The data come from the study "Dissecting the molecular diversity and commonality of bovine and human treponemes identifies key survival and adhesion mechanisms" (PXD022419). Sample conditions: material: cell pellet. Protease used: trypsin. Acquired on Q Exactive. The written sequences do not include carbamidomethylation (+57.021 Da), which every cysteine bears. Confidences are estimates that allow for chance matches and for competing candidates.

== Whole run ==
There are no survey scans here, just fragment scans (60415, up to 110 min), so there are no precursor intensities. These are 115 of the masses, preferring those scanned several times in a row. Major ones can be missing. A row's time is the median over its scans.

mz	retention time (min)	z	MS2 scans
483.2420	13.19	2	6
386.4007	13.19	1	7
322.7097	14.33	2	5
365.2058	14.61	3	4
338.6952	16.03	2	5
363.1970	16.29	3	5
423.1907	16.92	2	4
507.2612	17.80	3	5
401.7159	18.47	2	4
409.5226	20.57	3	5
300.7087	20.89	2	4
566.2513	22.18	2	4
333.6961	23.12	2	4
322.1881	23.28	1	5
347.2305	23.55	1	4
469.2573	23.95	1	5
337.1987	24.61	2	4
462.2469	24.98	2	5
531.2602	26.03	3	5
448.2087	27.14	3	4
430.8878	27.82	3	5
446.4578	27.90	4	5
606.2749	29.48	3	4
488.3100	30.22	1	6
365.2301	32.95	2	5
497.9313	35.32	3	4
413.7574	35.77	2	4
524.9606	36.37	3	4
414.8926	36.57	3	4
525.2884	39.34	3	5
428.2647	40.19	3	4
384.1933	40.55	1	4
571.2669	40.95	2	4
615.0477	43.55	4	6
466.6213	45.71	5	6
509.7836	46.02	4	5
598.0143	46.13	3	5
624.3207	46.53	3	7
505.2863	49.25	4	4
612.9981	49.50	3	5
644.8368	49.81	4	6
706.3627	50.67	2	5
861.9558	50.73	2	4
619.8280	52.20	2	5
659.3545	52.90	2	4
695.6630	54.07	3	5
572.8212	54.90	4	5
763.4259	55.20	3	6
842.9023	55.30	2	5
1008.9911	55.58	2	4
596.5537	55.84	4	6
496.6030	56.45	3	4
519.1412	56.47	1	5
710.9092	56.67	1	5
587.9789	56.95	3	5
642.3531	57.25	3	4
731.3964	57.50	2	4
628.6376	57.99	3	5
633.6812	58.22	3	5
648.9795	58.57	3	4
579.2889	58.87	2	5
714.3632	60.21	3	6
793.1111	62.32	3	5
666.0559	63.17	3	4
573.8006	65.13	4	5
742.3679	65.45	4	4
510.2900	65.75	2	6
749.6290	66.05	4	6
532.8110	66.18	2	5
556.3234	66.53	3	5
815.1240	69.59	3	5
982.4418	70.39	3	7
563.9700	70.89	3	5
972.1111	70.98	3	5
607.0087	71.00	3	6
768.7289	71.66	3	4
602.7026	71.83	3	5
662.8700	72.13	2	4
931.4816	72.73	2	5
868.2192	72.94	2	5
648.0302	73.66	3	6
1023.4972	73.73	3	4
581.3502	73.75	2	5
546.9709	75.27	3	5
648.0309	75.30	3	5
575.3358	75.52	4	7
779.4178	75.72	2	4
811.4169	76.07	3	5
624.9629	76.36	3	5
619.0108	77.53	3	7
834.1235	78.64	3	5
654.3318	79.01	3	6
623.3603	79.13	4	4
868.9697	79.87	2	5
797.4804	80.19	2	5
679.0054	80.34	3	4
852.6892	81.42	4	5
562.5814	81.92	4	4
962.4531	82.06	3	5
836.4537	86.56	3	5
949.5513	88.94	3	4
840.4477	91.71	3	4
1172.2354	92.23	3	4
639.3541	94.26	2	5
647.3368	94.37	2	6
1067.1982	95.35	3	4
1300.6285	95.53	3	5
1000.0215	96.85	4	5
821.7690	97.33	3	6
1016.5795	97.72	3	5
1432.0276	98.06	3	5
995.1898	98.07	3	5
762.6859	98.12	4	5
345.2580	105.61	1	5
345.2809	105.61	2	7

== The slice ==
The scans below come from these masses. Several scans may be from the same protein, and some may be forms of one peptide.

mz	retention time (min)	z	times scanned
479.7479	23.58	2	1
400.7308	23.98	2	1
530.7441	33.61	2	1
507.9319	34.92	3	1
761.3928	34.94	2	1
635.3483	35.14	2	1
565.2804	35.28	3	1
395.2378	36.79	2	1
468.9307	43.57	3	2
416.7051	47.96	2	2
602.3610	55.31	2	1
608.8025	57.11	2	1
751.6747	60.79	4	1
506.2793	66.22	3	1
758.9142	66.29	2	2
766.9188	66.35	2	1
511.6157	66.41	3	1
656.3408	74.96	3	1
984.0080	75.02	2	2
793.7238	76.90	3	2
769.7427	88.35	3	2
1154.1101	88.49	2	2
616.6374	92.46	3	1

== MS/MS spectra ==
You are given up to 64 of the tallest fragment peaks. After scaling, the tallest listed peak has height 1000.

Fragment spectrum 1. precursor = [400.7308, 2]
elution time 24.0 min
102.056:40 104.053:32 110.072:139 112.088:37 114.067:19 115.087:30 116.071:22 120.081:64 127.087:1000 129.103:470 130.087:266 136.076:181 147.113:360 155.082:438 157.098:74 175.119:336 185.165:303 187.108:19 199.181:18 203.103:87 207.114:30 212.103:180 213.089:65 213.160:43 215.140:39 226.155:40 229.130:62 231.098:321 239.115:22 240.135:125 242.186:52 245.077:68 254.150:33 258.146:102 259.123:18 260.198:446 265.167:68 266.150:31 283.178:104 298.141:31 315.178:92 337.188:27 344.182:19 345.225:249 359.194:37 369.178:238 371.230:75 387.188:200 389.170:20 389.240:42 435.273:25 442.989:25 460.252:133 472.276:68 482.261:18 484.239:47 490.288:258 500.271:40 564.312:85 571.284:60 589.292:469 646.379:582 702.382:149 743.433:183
ID: GPGVTEIK, probability 99%
Protein: Succinylglutamate desuccinylase (FUT82_07275, A0AAE6M7X5, Treponema phagedenis)
Labelled peaks: 102.06 immonium E; 127.09 a2; 129.10 y1-H2O; 130.09 y1-NH3; 147.11 y1; 155.08 b2; 157.10 internal GV; 203.10 internal TE-CO; 212.10 b3; 213.09 internal TE-H2O; 231.10 internal TE; 240.14 internal GVT-H2O; 242.19 y2-H2O; 254.15 internal PGV; 258.15 internal GVT; 260.20 y2; 315.18 y6-NH3++; 344.18 internal TEI; 371.23 y3-H2O; 387.19 internal GVTE; 389.24 y3; 472.28 y4-H2O; 484.24 internal PGVTE; 490.29 y4; 646.38 y6; 743.43 y7

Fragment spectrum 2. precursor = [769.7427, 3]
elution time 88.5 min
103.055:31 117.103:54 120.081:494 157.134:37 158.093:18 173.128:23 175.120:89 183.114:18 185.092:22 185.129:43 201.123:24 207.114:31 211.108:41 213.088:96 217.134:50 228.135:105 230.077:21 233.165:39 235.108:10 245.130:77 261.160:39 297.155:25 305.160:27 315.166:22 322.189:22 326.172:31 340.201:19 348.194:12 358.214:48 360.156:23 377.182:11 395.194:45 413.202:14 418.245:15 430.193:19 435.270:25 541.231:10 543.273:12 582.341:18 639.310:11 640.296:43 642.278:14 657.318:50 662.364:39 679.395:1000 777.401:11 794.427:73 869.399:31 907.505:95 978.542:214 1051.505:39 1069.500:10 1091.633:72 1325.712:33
ID: VQSIDNPDLSFIAIDPFLFR, probability 99%
Protein: Flagellar assembly factor FliW (fliW, A0A0B7GXC3, Treponema phagedenis)
Labelled peaks: 120.08 immonium F; 157.13 internal IA-CO; 158.09 y1-NH3; 173.13 internal SI-CO; 175.12 y1; 183.11 internal SI-H2O; 185.09 internal PD-CO; 185.13 internal IA; 201.12 internal SI; 207.11 internal SF-CO; 211.11 b2-NH3; 213.09 internal PD; 217.13 internal PF-CO; 228.14 b2; 230.08 internal DN; 233.17 internal FI-CO; 235.11 internal SF; 245.13 internal PF; 261.16 internal FI; 297.16 b3-H2O; 305.16 y2-NH3; 315.17 b3; 322.19 y2; 326.17 internal PDL; 340.20 y5++; 348.19 internal LSF; 358.21 internal PFL; 360.16 internal DPF; 413.20 internal PDLS; 418.25 y3-NH3; 430.19 internal SIDN; 435.27 y3; 543.27 b5; 582.34 y4; 639.31 b6-H2O; 640.30 b6-NH3; 657.32 b6; 662.36 y5-NH3; 679.40 y5; 777.40 y6-NH3; 794.43 y6; 869.40 b8; 907.51 y7; 978.54 y8; 1051.51 b10-H2O; 1069.50 b10; 1091.63 y9; 1325.71 y11

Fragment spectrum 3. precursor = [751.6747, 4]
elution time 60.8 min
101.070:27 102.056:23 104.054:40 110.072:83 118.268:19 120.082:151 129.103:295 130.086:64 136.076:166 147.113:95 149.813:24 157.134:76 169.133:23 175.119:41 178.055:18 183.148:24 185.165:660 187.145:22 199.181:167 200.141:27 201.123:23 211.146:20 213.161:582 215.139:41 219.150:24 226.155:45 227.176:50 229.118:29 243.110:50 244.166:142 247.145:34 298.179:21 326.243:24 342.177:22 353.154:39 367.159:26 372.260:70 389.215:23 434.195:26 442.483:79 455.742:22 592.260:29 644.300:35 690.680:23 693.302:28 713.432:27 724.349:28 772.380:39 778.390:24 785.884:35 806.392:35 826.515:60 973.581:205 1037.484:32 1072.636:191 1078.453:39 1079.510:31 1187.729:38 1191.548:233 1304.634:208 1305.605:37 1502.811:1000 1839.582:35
ID: VLILGGTHPNEPSSNLSTIVFIQNVKPK at M+1, probability 85%
Protein: Succinylglutamate desuccinylase (FUT82_07275, A0AAE6M7X5, Treponema phagedenis)
Labelled peaks: 101.07 immonium Q; 102.06 immonium E; 110.07 immonium H; 120.08 immonium F; 129.10 y1-H2O; 130.09 y1-NH3; 147.11 y1; 185.17 a2; 187.15 internal TI-CO; 199.18 internal LI-CO; 201.12 internal LS; 213.16 b2; 215.14 internal TI; 219.15 internal VF-CO; 226.16 y2-H2O; 227.18 internal LI; 243.11 internal QN; 244.17 y2; 247.15 internal VF; 326.24 b3; 342.18 internal QNV; 353.15 internal GGTH; 372.26 y3; 713.43 y6; 826.52 y7; 973.58 y8

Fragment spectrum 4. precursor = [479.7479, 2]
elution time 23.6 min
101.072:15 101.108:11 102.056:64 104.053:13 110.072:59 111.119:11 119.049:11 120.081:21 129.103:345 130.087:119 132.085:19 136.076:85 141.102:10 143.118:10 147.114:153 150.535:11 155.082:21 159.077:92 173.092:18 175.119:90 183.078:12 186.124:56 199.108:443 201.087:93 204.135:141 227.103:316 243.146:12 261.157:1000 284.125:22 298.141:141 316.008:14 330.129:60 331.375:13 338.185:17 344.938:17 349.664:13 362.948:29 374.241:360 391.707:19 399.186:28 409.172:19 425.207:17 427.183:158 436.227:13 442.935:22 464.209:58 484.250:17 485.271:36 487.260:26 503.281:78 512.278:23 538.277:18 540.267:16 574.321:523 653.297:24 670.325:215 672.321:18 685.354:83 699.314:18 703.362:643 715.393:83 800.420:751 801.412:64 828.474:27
ID: SAPEAELGGK, probability 99%
Protein: Succinylglutamate desuccinylase (FUT82_07275, A0AAE6M7X5, Treponema phagedenis)
Labelled peaks: 101.11 immonium K; 102.06 immonium E; 129.10 y1-H2O; 130.09 y1-NH3; 147.11 y1; 159.08 b2; 173.09 internal EA-CO; 183.08 internal EA-H2O; 186.12 y2-H2O; 199.11 internal PE-CO; 201.09 internal EA; 204.14 y2; 227.10 internal PE; 243.15 y3-H2O; 261.16 y3; 298.14 internal APE; 330.13 internal EAE; 374.24 y4; 391.71 y8-H2O++; 427.18 internal PEAE; 436.23 y9++; 485.27 y5-H2O; 503.28 y5; 540.27 internal PEAEL; 574.32 y6; 685.35 y7-H2O; 703.36 y7; 800.42 y8

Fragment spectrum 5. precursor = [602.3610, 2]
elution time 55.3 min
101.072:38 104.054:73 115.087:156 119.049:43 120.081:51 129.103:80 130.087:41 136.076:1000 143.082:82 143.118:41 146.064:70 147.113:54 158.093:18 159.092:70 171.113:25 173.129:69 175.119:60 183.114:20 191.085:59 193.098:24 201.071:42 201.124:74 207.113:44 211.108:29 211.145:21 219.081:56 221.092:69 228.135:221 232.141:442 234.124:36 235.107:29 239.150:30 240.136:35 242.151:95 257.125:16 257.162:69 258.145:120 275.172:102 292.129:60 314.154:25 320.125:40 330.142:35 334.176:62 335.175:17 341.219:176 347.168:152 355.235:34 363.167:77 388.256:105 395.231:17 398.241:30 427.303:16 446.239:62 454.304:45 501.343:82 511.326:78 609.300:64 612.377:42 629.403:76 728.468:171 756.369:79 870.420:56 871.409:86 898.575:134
ID: AAYGIVQLIQK, probability 99%
Protein: Succinylglutamate desuccinylase (FUT82_07275, A0AAE6M7X5, Treponema phagedenis)
Labelled peaks: 101.07 immonium Q; 115.09 a2; 129.10 y1-H2O; 130.09 y1-NH3; 136.08 immonium Y; 143.08 b2; 143.12 internal GI-CO; 147.11 y1; 171.11 internal GI; 193.10 internal YG-CO; 207.11 internal AY-CO; 221.09 internal YG; 228.14 internal VQ; 235.11 internal AY; 242.15 internal QL; 257.16 y2-H2O; 258.15 y2-NH3; 275.17 y2; 292.13 internal AYG; 334.18 internal YGI; 335.18 a4; 341.22 internal IVQ; 355.24 internal QLI; 363.17 b4; 388.26 y3; 398.24 internal GIVQ; 454.30 internal IVQL; 501.34 y4; 612.38 y5-NH3; 629.40 y5; 728.47 y6; 898.58 y8

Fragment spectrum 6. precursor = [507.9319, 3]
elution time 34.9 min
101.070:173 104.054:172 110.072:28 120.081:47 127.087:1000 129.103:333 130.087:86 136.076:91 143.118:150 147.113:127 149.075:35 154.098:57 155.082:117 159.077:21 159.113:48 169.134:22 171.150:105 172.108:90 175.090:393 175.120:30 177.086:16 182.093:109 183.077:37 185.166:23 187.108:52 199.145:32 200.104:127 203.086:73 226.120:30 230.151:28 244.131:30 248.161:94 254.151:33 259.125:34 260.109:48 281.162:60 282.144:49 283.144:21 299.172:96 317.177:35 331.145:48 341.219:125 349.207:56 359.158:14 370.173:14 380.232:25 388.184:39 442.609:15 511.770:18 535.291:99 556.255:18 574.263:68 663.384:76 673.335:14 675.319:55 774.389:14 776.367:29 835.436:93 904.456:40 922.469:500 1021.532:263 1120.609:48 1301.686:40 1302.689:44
ID: AMQAVVSGDKWTTK, probability 99%
Protein: Flagellar assembly factor FliW (fliW, A0A0B7GXC3, Treponema phagedenis)
Labelled peaks: 101.07 immonium Q; 104.05 immonium M; 129.10 y1-H2O; 130.09 y1-NH3; 147.11 y1; 175.09 a2; 203.09 b2; 226.12 internal VSG-H2O; 230.15 y2-H2O; 244.13 internal VSG; 248.16 y2; 299.17 internal QAV; 331.15 b3; 349.21 y3; 359.16 internal VSGD; 388.18 internal SGDK; 535.29 y4; 663.38 y5; 835.44 y7; 904.46 y8-H2O; 922.47 y8; 1021.53 y9; 1120.61 y10; 1301.69 y12-H2O; 1302.69 y12-NH3

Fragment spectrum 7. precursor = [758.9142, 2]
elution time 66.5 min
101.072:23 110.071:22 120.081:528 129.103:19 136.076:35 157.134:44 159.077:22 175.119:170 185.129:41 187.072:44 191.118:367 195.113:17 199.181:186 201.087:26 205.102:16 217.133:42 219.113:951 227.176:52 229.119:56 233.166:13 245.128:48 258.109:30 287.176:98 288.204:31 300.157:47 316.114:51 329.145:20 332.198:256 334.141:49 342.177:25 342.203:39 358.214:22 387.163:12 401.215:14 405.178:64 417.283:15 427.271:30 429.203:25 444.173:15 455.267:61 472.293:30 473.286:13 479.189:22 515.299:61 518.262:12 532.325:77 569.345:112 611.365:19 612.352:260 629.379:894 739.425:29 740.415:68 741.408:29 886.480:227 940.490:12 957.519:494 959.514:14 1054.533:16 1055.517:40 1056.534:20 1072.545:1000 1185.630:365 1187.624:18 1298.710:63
ID: FALIDAEQPPFIR, probability 99%
Protein: Flagellar assembly factor FliW (fliW, A0A0B7GXC3, Treponema phagedenis)
Labelled peaks: 101.07 immonium Q; 120.08 immonium F; 157.13 internal AL-CO; 159.08 internal DA-CO; 175.12 y1; 185.13 internal AL; 187.07 internal DA; 191.12 a2; 195.11 internal PP; 199.18 internal LI-CO; 201.09 internal AE; 217.13 internal PF-CO; 219.11 b2; 227.18 internal LI; 229.12 internal ID; 245.13 internal PF; 258.11 internal EQ; 288.20 y2; 300.16 internal IDA; 316.11 internal DAE; 329.15 internal AEQ; 332.20 b3; 342.20 internal LID; 358.21 internal PFI; 427.27 b4-H2O; 429.20 internal IDAE; 444.17 internal DAEQ; 455.27 internal PPFI; 515.30 y4-NH3; 532.33 y4; 612.35 y5-NH3; 629.38 y5; 740.42 y6-NH3; 886.48 y7; 940.49 y8-NH3; 957.52 y8; 1054.53 y9-H2O; 1055.52 y9-NH3; 1072.55 y9; 1185.63 y10; 1298.71 y11

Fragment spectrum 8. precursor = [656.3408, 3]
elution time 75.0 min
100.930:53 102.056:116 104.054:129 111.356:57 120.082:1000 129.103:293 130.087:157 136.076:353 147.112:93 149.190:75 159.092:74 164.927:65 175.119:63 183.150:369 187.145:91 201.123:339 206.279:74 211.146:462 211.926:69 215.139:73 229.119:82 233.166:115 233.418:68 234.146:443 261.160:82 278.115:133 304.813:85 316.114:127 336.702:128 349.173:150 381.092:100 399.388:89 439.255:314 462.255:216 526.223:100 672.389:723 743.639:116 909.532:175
ID: LFNYTLDAEDIPLLDSK, probability 90%
Protein: Protein translocase subunit SecA (secA, A0AAE6M922, Treponema phagedenis)
Labelled peaks: 102.06 immonium E; 120.08 immonium F; 129.10 y1-H2O; 130.09 y1-NH3; 136.08 immonium Y; 147.11 y1; 183.15 internal IP-CO; 187.15 internal TL-CO; 201.12 internal LD-CO; 211.15 internal IP; 215.14 internal TL; 229.12 internal LD; 233.17 a2; 234.15 y2; 261.16 b2; 278.12 internal NY; 316.11 internal DAE; 336.70 y6++; 349.17 y3; 439.26 internal DIPL; 462.26 y4; 672.39 y6

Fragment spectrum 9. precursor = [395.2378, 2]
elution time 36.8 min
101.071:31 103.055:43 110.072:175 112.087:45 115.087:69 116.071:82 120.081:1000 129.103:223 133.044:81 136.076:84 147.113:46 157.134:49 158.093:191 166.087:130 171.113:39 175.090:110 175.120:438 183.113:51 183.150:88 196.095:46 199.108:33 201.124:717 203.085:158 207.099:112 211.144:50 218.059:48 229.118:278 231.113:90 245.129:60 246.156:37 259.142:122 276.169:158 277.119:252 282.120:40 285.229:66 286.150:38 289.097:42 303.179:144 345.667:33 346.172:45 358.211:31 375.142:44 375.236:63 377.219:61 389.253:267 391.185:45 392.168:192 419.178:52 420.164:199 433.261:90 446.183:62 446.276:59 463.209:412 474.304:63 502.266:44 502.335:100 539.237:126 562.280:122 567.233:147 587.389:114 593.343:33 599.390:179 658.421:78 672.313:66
ID: MALVTVR, probability 98%
Protein: Protein translocase subunit SecA (secA, A0AAE6M922, Treponema phagedenis)
Labelled peaks: 112.09 immonium R-NH3; 158.09 y1-NH3; 175.09 a2; 175.12 y1; 203.09 b2; 358.21 y3-NH3; 375.24 y3; 474.30 y4; 587.39 y5; 658.42 y6
Looks chimeric with: FKTPFVCGAR, 3+, precursor 394.88. Ions: 246.16 y2; 276.17 b2; 303.18 y3; 377.22 b3; 463.21 y4; 562.28 y5

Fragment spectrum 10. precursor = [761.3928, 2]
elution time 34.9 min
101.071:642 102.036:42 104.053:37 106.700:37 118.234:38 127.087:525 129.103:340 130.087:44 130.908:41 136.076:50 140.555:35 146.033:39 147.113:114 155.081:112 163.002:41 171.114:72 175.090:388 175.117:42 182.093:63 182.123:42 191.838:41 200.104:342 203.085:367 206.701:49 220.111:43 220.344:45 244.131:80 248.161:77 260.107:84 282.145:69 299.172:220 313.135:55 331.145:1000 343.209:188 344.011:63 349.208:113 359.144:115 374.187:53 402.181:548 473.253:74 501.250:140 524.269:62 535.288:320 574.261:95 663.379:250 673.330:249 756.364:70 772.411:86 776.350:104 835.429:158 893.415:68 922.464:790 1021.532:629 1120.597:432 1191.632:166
The same neutral mass as scan 6, in a different charge state and at about the same time. The peaks in common include scan 6's y2, y3, y4, y5, y7, y8, y9 and y10.
ID: AMQAVVSGDKWTTK, probability 99%
Protein: Flagellar assembly factor FliW (fliW, A0A0B7GXC3, Treponema phagedenis)
Labelled peaks: 101.07 immonium Q; 104.05 immonium M; 129.10 y1-H2O; 130.09 y1-NH3; 147.11 y1; 171.11 internal AV; 175.09 a2; 200.10 internal QA; 203.09 b2; 244.13 internal DK; 248.16 y2; 260.11 internal MQ; 299.17 internal QAV; 313.14 b3-H2O; 331.15 b3; 349.21 y3; 374.19 a4; 402.18 b4; 473.25 a5; 501.25 b5; 535.29 y4; 663.38 y5; 835.43 y7; 922.46 y8; 1021.53 y9; 1120.60 y10; 1191.63 y11

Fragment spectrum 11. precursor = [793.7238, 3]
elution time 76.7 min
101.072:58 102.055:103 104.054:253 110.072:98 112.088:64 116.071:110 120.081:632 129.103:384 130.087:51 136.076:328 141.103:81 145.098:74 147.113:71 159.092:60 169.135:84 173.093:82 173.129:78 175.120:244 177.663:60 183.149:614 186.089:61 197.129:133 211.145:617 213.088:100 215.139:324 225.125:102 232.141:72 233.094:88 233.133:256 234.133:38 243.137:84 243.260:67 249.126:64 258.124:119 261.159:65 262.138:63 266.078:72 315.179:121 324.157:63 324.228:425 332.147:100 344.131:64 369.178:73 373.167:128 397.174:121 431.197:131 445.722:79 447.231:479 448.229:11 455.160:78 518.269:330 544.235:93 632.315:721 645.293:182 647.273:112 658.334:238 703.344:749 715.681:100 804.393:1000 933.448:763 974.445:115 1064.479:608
ID: ELGDFTETVPLLMETANASQGR, probability 90%
Protein: Succinylglutamate desuccinylase (FUT82_07275, A0AAE6M7X5, Treponema phagedenis)
Labelled peaks: 101.07 immonium Q; 102.06 a1; 104.05 immonium M; 112.09 immonium R-NH3; 120.08 immonium F; 145.10 internal TA-CO; 169.14 internal VP-CO; 173.09 internal TA; 175.12 y1; 183.15 internal PL-CO; 186.09 internal AN; 197.13 internal VP; 211.15 internal PL; 215.14 a2; 225.13 b2-H2O; 232.14 y2; 243.14 b2; 249.13 internal FT; 324.23 internal PLL; 332.15 internal TET; 397.17 b4-H2O; 447.23 y4; 518.27 y5; 544.24 b5-H2O; 632.32 y6; 645.29 b6-H2O; 703.34 y7; 804.39 y8; 933.45 y9; 974.45 b9-H2O; 1064.48 y10

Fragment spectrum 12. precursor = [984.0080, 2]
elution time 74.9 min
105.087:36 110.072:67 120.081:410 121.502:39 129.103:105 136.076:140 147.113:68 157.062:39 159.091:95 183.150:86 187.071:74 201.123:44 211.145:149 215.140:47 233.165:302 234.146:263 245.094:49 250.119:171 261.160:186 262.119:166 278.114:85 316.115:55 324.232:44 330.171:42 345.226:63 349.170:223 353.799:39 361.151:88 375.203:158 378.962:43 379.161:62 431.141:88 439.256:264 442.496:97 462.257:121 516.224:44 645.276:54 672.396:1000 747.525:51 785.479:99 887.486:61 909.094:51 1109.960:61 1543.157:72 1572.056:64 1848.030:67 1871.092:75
The same neutral mass as scan 8, in a different charge state and at about the same time. The peaks in common include that scan's b2, y1, y2, y3, y4 and y6.
ID: LFNYTLDAEDIPLLDSK, probability 99%
Protein: Protein translocase subunit SecA (secA, A0AAE6M922, Treponema phagedenis)
Labelled peaks: 120.08 immonium F; 129.10 y1-H2O; 136.08 immonium Y; 147.11 y1; 183.15 internal IP-CO; 187.07 internal DA; 211.15 internal IP; 215.14 internal TL; 233.17 a2; 234.15 y2; 250.12 internal NY-CO; 261.16 b2; 262.12 internal FN; 278.11 internal NY; 316.12 internal DAE; 349.17 y3; 361.15 internal NYT-H2O; 375.20 b3; 379.16 internal NYT; 431.14 internal DAED; 439.26 internal DIPL; 462.26 y4; 672.40 y6; 785.48 y7

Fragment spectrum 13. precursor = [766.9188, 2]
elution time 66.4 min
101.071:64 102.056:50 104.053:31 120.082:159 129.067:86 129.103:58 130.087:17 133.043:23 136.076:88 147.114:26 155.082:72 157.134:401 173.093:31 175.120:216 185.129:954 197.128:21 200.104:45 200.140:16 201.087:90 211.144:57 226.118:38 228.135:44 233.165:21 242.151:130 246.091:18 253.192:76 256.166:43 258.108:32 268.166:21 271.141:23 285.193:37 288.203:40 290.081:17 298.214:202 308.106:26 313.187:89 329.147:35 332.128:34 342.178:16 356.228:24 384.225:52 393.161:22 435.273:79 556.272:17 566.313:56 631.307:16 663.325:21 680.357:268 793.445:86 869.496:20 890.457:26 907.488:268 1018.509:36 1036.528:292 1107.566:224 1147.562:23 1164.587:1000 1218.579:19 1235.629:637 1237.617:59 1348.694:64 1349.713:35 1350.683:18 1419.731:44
ID: IALAGAENINMFLR, probability 99%
Protein: Protein translocase subunit SecA (secA, A0AAE6M922, Treponema phagedenis)
Labelled peaks: 101.07 internal AG-CO; 102.06 immonium E; 104.05 immonium M; 120.08 immonium F; 129.07 internal AG; 157.13 a2; 173.09 internal AE-CO; 175.12 y1; 185.13 b2; 200.10 internal AGA; 200.14 internal NI-CO; 201.09 internal AE; 228.14 internal NI; 242.15 internal LAG; 246.09 internal NM; 256.17 internal ALA; 258.11 internal GAE; 288.20 y2; 298.21 b3; 313.19 internal ALAG; 329.15 internal AGAE; 342.18 internal NIN; 393.16 internal NMF; 435.27 y3; 566.31 y4; 663.33 y5-NH3; 680.36 y5; 793.45 y6; 890.46 y7-NH3; 907.49 y7; 1018.51 y8-H2O; 1036.53 y8; 1107.57 y9; 1147.56 y10-NH3; 1164.59 y10; 1235.63 y11

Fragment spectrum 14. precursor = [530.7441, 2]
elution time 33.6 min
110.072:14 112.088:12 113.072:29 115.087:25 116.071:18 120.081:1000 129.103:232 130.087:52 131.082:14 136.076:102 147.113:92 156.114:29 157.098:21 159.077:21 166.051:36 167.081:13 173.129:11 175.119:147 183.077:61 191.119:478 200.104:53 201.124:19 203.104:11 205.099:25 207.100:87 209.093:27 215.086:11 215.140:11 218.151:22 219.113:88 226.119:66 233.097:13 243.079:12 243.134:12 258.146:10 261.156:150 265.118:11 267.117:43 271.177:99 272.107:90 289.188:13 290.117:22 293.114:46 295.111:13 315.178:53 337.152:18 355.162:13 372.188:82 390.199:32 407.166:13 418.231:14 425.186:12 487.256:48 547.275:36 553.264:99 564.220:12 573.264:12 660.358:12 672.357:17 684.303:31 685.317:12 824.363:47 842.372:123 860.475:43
ID: AFGTMYENK, probability 99%
Protein: Succinylglutamate desuccinylase (FUT82_07275, A0AAE6M7X5, Treponema phagedenis)
Labelled peaks: 120.08 immonium F; 129.10 y1-H2O; 130.09 y1-NH3; 131.08 internal GT-CO; 136.08 immonium Y; 147.11 y1; 159.08 internal GT; 191.12 a2; 205.10 internal FG; 215.09 internal TM-H2O; 219.11 b2; 233.10 internal TM; 261.16 y2; 265.12 internal YE-CO; 267.12 internal MY-CO; 272.11 internal GTM-H2O; 290.12 internal GTM; 293.11 internal YE; 295.11 internal MY; 372.19 y3-H2O; 390.20 y3; 553.26 y4; 684.30 y5; 824.36 y7-H2O; 842.37 y7
Looks chimeric with: AQSLIEEAAK, 2+, precursor 530.29. Ions: 200.10 b2; 218.15 y2; 289.19 y3; 418.23 y4; 547.28 y5; 660.36 y6; 860.48 y8

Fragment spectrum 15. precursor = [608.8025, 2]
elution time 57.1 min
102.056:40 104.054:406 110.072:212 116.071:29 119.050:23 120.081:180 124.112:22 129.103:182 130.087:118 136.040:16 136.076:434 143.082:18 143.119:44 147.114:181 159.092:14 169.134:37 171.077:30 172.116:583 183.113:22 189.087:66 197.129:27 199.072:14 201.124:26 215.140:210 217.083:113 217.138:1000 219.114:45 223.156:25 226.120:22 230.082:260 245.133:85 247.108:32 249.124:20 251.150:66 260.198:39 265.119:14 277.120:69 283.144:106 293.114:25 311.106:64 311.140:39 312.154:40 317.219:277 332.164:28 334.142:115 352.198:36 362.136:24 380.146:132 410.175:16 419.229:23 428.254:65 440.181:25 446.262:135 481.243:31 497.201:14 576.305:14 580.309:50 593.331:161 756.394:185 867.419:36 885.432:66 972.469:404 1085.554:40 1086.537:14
ID: MLSEYFEGLK, probability 99%
Protein: Succinylglutamate desuccinylase (FUT82_07275, A0AAE6M7X5, Treponema phagedenis)
Labelled peaks: 102.06 immonium E; 104.05 immonium M; 120.08 immonium F; 129.10 y1-H2O; 130.09 y1-NH3; 136.08 immonium Y; 147.11 y1; 183.11 internal LS-H2O; 189.09 internal SE-CO; 199.07 internal SE-H2O; 201.12 internal LS; 217.08 internal SE; 217.14 a2; 245.13 b2; 249.12 internal FE-CO; 260.20 y2; 265.12 internal EY-CO; 277.12 internal FE; 283.14 internal YF-CO; 293.11 internal EY; 311.14 internal YF; 317.22 y3; 332.16 b3; 334.14 internal FEG; 362.14 internal SEY-H2O; 380.15 internal SEY; 428.25 y4-H2O; 440.18 internal EYF; 446.26 y4; 497.20 internal YFEG; 576.31 y5-NH3; 593.33 y5; 756.39 y6; 867.42 y7-H2O; 885.43 y7; 972.47 y8; 1085.55 y9

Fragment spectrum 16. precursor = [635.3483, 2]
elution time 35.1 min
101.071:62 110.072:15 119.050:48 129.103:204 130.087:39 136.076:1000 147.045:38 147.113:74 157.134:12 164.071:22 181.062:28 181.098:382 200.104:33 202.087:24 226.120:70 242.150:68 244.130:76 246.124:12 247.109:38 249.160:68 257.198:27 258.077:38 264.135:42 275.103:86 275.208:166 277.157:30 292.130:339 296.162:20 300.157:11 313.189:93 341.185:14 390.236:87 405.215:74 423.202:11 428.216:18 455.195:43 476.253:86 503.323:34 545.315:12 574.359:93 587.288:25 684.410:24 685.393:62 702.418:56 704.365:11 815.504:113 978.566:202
ID: YQYLQAIDKK, probability 99%
Protein: Protein translocase subunit SecA (secA, A0AAE6M922, Treponema phagedenis)
Labelled peaks: 101.07 immonium Q; 129.10 y1-H2O; 130.09 y1-NH3; 136.08 immonium Y; 147.11 y1; 200.10 internal QA; 242.15 internal LQ; 244.13 internal DK; 249.16 internal YL-CO; 257.20 y2-H2O; 264.14 a2; 275.10 b2-NH3; 275.21 y2; 277.16 internal YL; 292.13 b2; 300.16 internal AID; 313.19 internal LQA; 390.24 y3; 405.22 internal QYL; 428.22 internal QAID; 455.20 b3; 476.25 internal YLQA; 503.32 y4; 574.36 y5; 684.41 y6-H2O; 685.39 y6-NH3; 702.42 y6; 815.50 y7; 978.57 y8

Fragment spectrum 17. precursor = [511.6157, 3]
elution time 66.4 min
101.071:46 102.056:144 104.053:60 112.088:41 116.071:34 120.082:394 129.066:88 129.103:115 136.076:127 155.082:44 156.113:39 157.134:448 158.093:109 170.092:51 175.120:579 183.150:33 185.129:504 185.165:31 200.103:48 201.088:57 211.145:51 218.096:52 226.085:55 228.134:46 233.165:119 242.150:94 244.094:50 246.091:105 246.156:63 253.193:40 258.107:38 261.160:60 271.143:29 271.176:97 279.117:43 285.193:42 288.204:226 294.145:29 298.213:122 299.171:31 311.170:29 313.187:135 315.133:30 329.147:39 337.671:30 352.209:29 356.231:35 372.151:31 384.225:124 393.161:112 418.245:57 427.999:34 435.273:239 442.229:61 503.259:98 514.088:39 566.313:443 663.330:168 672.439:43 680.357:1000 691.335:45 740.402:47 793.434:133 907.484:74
Same neutral mass as scan 13, in a different charge state and at about the same time. The peaks in common include that scan's b3, y1, y2, y3, y4, y5, y6 and y7.
ID: IALAGAENINMFLR, probability 99%
Protein: Protein translocase subunit SecA (secA, A0AAE6M922, Treponema phagedenis)
Labelled peaks: 101.07 internal AG-CO; 102.06 immonium E; 104.05 immonium M; 112.09 immonium R-NH3; 120.08 immonium F; 129.07 internal AG; 157.13 a2; 158.09 y1-NH3; 175.12 y1; 185.13 b2; 200.10 internal AGA; 201.09 internal AE; 218.10 internal NM-CO; 226.09 internal EN-H2O; 228.13 internal NI; 233.17 internal FL-CO; 242.15 internal LAG; 244.09 internal EN; 246.09 internal NM; 258.11 internal GAE; 261.16 internal FL; 271.18 y2-NH3; 279.12 internal MF; 288.20 y2; 298.21 b3; 313.19 internal ALAG; 315.13 internal AEN; 329.15 internal AGAE; 372.15 internal GAEN; 393.16 internal NMF; 418.25 y3-NH3; 435.27 y3; 566.31 y4; 663.33 y5-NH3; 680.36 y5; 740.40 b8; 793.43 y6; 907.48 y7

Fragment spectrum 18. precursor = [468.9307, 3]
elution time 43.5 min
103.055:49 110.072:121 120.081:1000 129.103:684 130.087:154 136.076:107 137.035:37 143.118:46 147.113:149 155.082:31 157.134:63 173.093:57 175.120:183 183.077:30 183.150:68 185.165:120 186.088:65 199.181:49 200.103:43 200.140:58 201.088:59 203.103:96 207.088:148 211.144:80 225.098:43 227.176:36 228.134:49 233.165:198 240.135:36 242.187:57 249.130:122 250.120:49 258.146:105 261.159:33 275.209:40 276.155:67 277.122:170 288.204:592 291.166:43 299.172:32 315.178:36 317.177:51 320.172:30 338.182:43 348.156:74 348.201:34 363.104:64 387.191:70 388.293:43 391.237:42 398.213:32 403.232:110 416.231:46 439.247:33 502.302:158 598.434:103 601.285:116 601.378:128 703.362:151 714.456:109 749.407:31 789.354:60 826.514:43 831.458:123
ID: IFEAIKANIEEK, probability 99%
Protein: Protein translocase subunit SecA (secA, A0AAE6M922, Treponema phagedenis)
Labelled peaks: 120.08 immonium F; 129.10 y1-H2O; 130.09 y1-NH3; 147.11 y1; 203.10 y3++; 233.17 a2; 258.15 y2-H2O; 261.16 b2; 276.16 y2; 299.17 internal ANI; 348.16 internal FEA; 387.19 y3-H2O; 416.23 y7++; 703.36 y6; 831.46 y7

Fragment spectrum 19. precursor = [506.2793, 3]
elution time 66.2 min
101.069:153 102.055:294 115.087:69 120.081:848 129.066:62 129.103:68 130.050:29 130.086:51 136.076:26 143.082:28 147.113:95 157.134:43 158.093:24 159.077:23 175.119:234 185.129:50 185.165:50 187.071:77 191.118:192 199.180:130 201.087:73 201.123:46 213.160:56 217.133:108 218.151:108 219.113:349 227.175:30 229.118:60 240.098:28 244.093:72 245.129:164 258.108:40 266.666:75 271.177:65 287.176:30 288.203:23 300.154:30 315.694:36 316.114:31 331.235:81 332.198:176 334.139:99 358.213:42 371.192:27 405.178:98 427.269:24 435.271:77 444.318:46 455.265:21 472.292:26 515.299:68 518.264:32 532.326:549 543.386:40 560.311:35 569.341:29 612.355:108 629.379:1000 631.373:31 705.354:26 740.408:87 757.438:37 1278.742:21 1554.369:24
The same neutral mass as scan 7, at another charge and at about the same time. Recurring here: that scan's b2, b3, y1, y2, y4 and y5.
ID: FALIDAEQPPFIR, probability 99%
Protein: Flagellar assembly factor FliW (fliW, A0A0B7GXC3, Treponema phagedenis)
Labelled peaks: 102.06 immonium E; 120.08 immonium F; 157.13 internal AL-CO; 158.09 y1-NH3; 159.08 internal DA-CO; 175.12 y1; 185.13 internal AL; 187.07 internal DA; 191.12 a2; 199.18 internal LI-CO; 201.09 internal AE; 201.12 internal ID-CO; 217.13 internal PF-CO; 219.11 b2; 227.18 internal LI; 229.12 internal ID; 240.10 internal EQ-H2O; 245.13 internal PF; 258.11 internal EQ; 266.67 y4++; 271.18 y2-NH3; 288.20 y2; 300.15 internal IDA; 316.11 internal DAE; 332.20 b3; 358.21 internal PFI; 427.27 b4-H2O; 435.27 y3; 455.27 internal PPFI; 515.30 y4-NH3; 532.33 y4; 560.31 b5; 612.36 y5-NH3; 629.38 y5; 740.41 y6-NH3; 757.44 y6

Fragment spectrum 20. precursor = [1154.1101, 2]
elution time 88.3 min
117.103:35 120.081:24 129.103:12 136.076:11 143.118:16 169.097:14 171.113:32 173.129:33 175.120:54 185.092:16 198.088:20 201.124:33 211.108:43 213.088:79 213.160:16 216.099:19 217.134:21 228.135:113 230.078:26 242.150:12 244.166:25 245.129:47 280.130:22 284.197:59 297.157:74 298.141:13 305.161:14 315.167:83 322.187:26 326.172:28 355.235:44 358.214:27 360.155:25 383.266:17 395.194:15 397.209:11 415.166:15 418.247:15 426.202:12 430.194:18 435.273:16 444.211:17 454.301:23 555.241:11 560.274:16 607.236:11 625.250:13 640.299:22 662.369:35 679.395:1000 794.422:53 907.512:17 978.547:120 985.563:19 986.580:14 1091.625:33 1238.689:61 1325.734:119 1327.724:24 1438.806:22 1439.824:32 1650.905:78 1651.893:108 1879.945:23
Same neutral mass as scan 2, at another charge and at about the same time. Recurring here: scan 2's y2, y3, y5, y6, y7, y8, y9 and y11.
ID: VQSIDNPDLSFIAIDPFLFR, probability 99%
Protein: Flagellar assembly factor FliW (fliW, A0A0B7GXC3, Treponema phagedenis)
Labelled peaks: 120.08 immonium F; 173.13 internal SI-CO; 175.12 y1; 185.09 internal PD-CO; 198.09 internal QS-H2O; 201.12 internal SI; 211.11 b2-NH3; 213.09 internal PD; 216.10 internal QS; 217.13 internal PF-CO; 228.14 b2; 230.08 internal DN; 245.13 internal PF; 297.16 b3-H2O; 298.14 b3-NH3; 305.16 y2-NH3; 315.17 b3; 322.19 y2; 326.17 internal PDL; 358.21 internal PFL; 360.16 internal DPF; 397.21 internal AIDP; 418.25 y3-NH3; 430.19 internal SIDN; 435.27 y3; 444.21 internal QSID; 560.27 internal PDLSF; 640.30 b6-NH3; 662.37 y5-NH3; 679.40 y5; 794.42 y6; 907.51 y7; 978.55 y8; 1091.63 y9; 1238.69 y10; 1325.73 y11; 1438.81 y12; 1650.91 y14; 1879.95 y16

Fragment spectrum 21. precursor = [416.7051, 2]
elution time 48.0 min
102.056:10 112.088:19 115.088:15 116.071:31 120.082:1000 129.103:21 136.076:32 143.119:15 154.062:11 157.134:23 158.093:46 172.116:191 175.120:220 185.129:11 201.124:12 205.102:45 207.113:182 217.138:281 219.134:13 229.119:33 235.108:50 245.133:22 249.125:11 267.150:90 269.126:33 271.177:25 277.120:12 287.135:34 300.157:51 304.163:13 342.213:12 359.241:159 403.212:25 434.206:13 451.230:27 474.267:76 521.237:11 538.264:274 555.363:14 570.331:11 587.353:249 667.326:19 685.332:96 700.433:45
ID: no reliable match

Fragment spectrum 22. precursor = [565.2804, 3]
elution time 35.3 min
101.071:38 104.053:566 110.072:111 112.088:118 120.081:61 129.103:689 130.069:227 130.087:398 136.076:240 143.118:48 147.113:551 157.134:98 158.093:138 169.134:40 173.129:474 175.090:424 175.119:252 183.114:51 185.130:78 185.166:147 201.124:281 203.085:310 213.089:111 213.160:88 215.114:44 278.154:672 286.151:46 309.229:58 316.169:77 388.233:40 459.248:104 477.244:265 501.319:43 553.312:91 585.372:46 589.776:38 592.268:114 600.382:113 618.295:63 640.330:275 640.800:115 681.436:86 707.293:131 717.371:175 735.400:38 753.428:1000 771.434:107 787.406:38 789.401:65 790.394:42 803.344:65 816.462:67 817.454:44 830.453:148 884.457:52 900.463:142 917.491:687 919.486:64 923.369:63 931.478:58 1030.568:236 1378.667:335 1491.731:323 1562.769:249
Relative to scan 9, the neutral mass is about 904.36 Da heavier. Recurring here: scan 9's b2 and y1. Shifted by that mass: that scan's y4 to 1378.67 (y13 here), y5 to 1491.73 (y14 here), y6 to 1562.77 (y15 here).
ID: MALVTVRTDDDSSAGR, probability 99%
Protein: Protein translocase subunit SecA (secA, A0AAE6M922, Treponema phagedenis)
Labelled peaks: 104.05 immonium M; 112.09 immonium R-NH3; 158.09 y1-NH3; 175.09 a2; 175.12 y1; 203.09 b2; 215.11 y2-NH3; 286.15 y3-NH3; 316.17 b3; 477.24 y5; 589.78 y11++; 592.27 y6; 707.29 y7; 923.37 y9; 1378.67 y13; 1491.73 y14; 1562.77 y15

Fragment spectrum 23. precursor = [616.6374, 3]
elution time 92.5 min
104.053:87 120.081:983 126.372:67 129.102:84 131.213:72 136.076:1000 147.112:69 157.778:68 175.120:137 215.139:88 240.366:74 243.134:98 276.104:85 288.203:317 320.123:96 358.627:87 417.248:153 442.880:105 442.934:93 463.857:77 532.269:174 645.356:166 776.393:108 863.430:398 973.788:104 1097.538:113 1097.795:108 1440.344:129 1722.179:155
ID: LEGFDIFYSMLDEIR, probability 98%
Protein: Protein translocase subunit SecA (secA, A0AAE6M922, Treponema phagedenis)
Labelled peaks: 104.05 immonium M; 120.08 immonium F; 136.08 immonium Y; 175.12 y1; 215.14 a2; 243.13 b2; 288.20 y2; 320.12 internal GFD; 417.25 y3; 532.27 y4; 645.36 y5; 776.39 y6; 863.43 y7

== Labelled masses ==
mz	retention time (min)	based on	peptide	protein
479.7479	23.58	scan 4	SAPEAELGGK	Succinylglutamate desuccinylase (A0AAE6M7X5)
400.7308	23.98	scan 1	GPGVTEIK	Succinylglutamate desuccinylase (A0AAE6M7X5)
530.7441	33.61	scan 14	AFGTMYENK	Succinylglutamate desuccinylase (A0AAE6M7X5)
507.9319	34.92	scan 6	AMQAVVSGDKWTTK	fliW
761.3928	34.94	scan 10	AMQAVVSGDKWTTK	fliW
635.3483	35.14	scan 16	YQYLQAIDKK	secA
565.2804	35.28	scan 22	MALVTVRTDDDSSAGR	secA
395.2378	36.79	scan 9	MALVTVR	secA
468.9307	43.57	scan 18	IFEAIKANIEEK	secA
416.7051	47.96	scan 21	no label	-
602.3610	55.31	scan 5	AAYGIVQLIQK	Succinylglutamate desuccinylase (A0AAE6M7X5)
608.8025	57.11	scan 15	MLSEYFEGLK	Succinylglutamate desuccinylase (A0AAE6M7X5)
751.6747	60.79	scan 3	VLILGGTHPNEPSSNLSTIVFIQNVKPK at M+1	Succinylglutamate desuccinylase (A0AAE6M7X5)
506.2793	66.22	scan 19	FALIDAEQPPFIR	fliW
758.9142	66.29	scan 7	FALIDAEQPPFIR	fliW
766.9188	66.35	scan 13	IALAGAENINMFLR	secA
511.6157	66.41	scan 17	IALAGAENINMFLR	secA
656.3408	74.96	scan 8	LFNYTLDAEDIPLLDSK	secA
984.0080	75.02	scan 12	LFNYTLDAEDIPLLDSK	secA
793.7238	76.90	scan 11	ELGDFTETVPLLMETANASQGR	Succinylglutamate desuccinylase (A0AAE6M7X5)
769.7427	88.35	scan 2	VQSIDNPDLSFIAIDPFLFR	fliW
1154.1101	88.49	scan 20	VQSIDNPDLSFIAIDPFLFR	fliW
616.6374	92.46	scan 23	LEGFDIFYSMLDEIR	secA

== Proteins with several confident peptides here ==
- Scans 1, 3, 4, 5, 11, 14 and 15: 7 peptides of Succinylglutamate desuccinylase (FUT82_07275, A0AAE6M7X5, Treponema phagedenis). These scans cover residues 38-55, 75-102, 194-204, 266-287, 342-350 and 366-375 of its 383 residues.
- Scans 2, 6, 7, 10, 19 and 20: 3 peptides of Flagellar assembly factor FliW (fliW, A0A0B7GXC3, Treponema phagedenis). These scans cover residues 34-66 and 121-134 of its 149 residues.
- Scans 8, 9, 12, 13, 16, 17, 18, 22 and 23: 7 peptides of Protein translocase subunit SecA (secA, A0AAE6M922, Treponema phagedenis). These scans cover residues 726-742, 751-786, 817-831 and 838-853 of its 916 residues.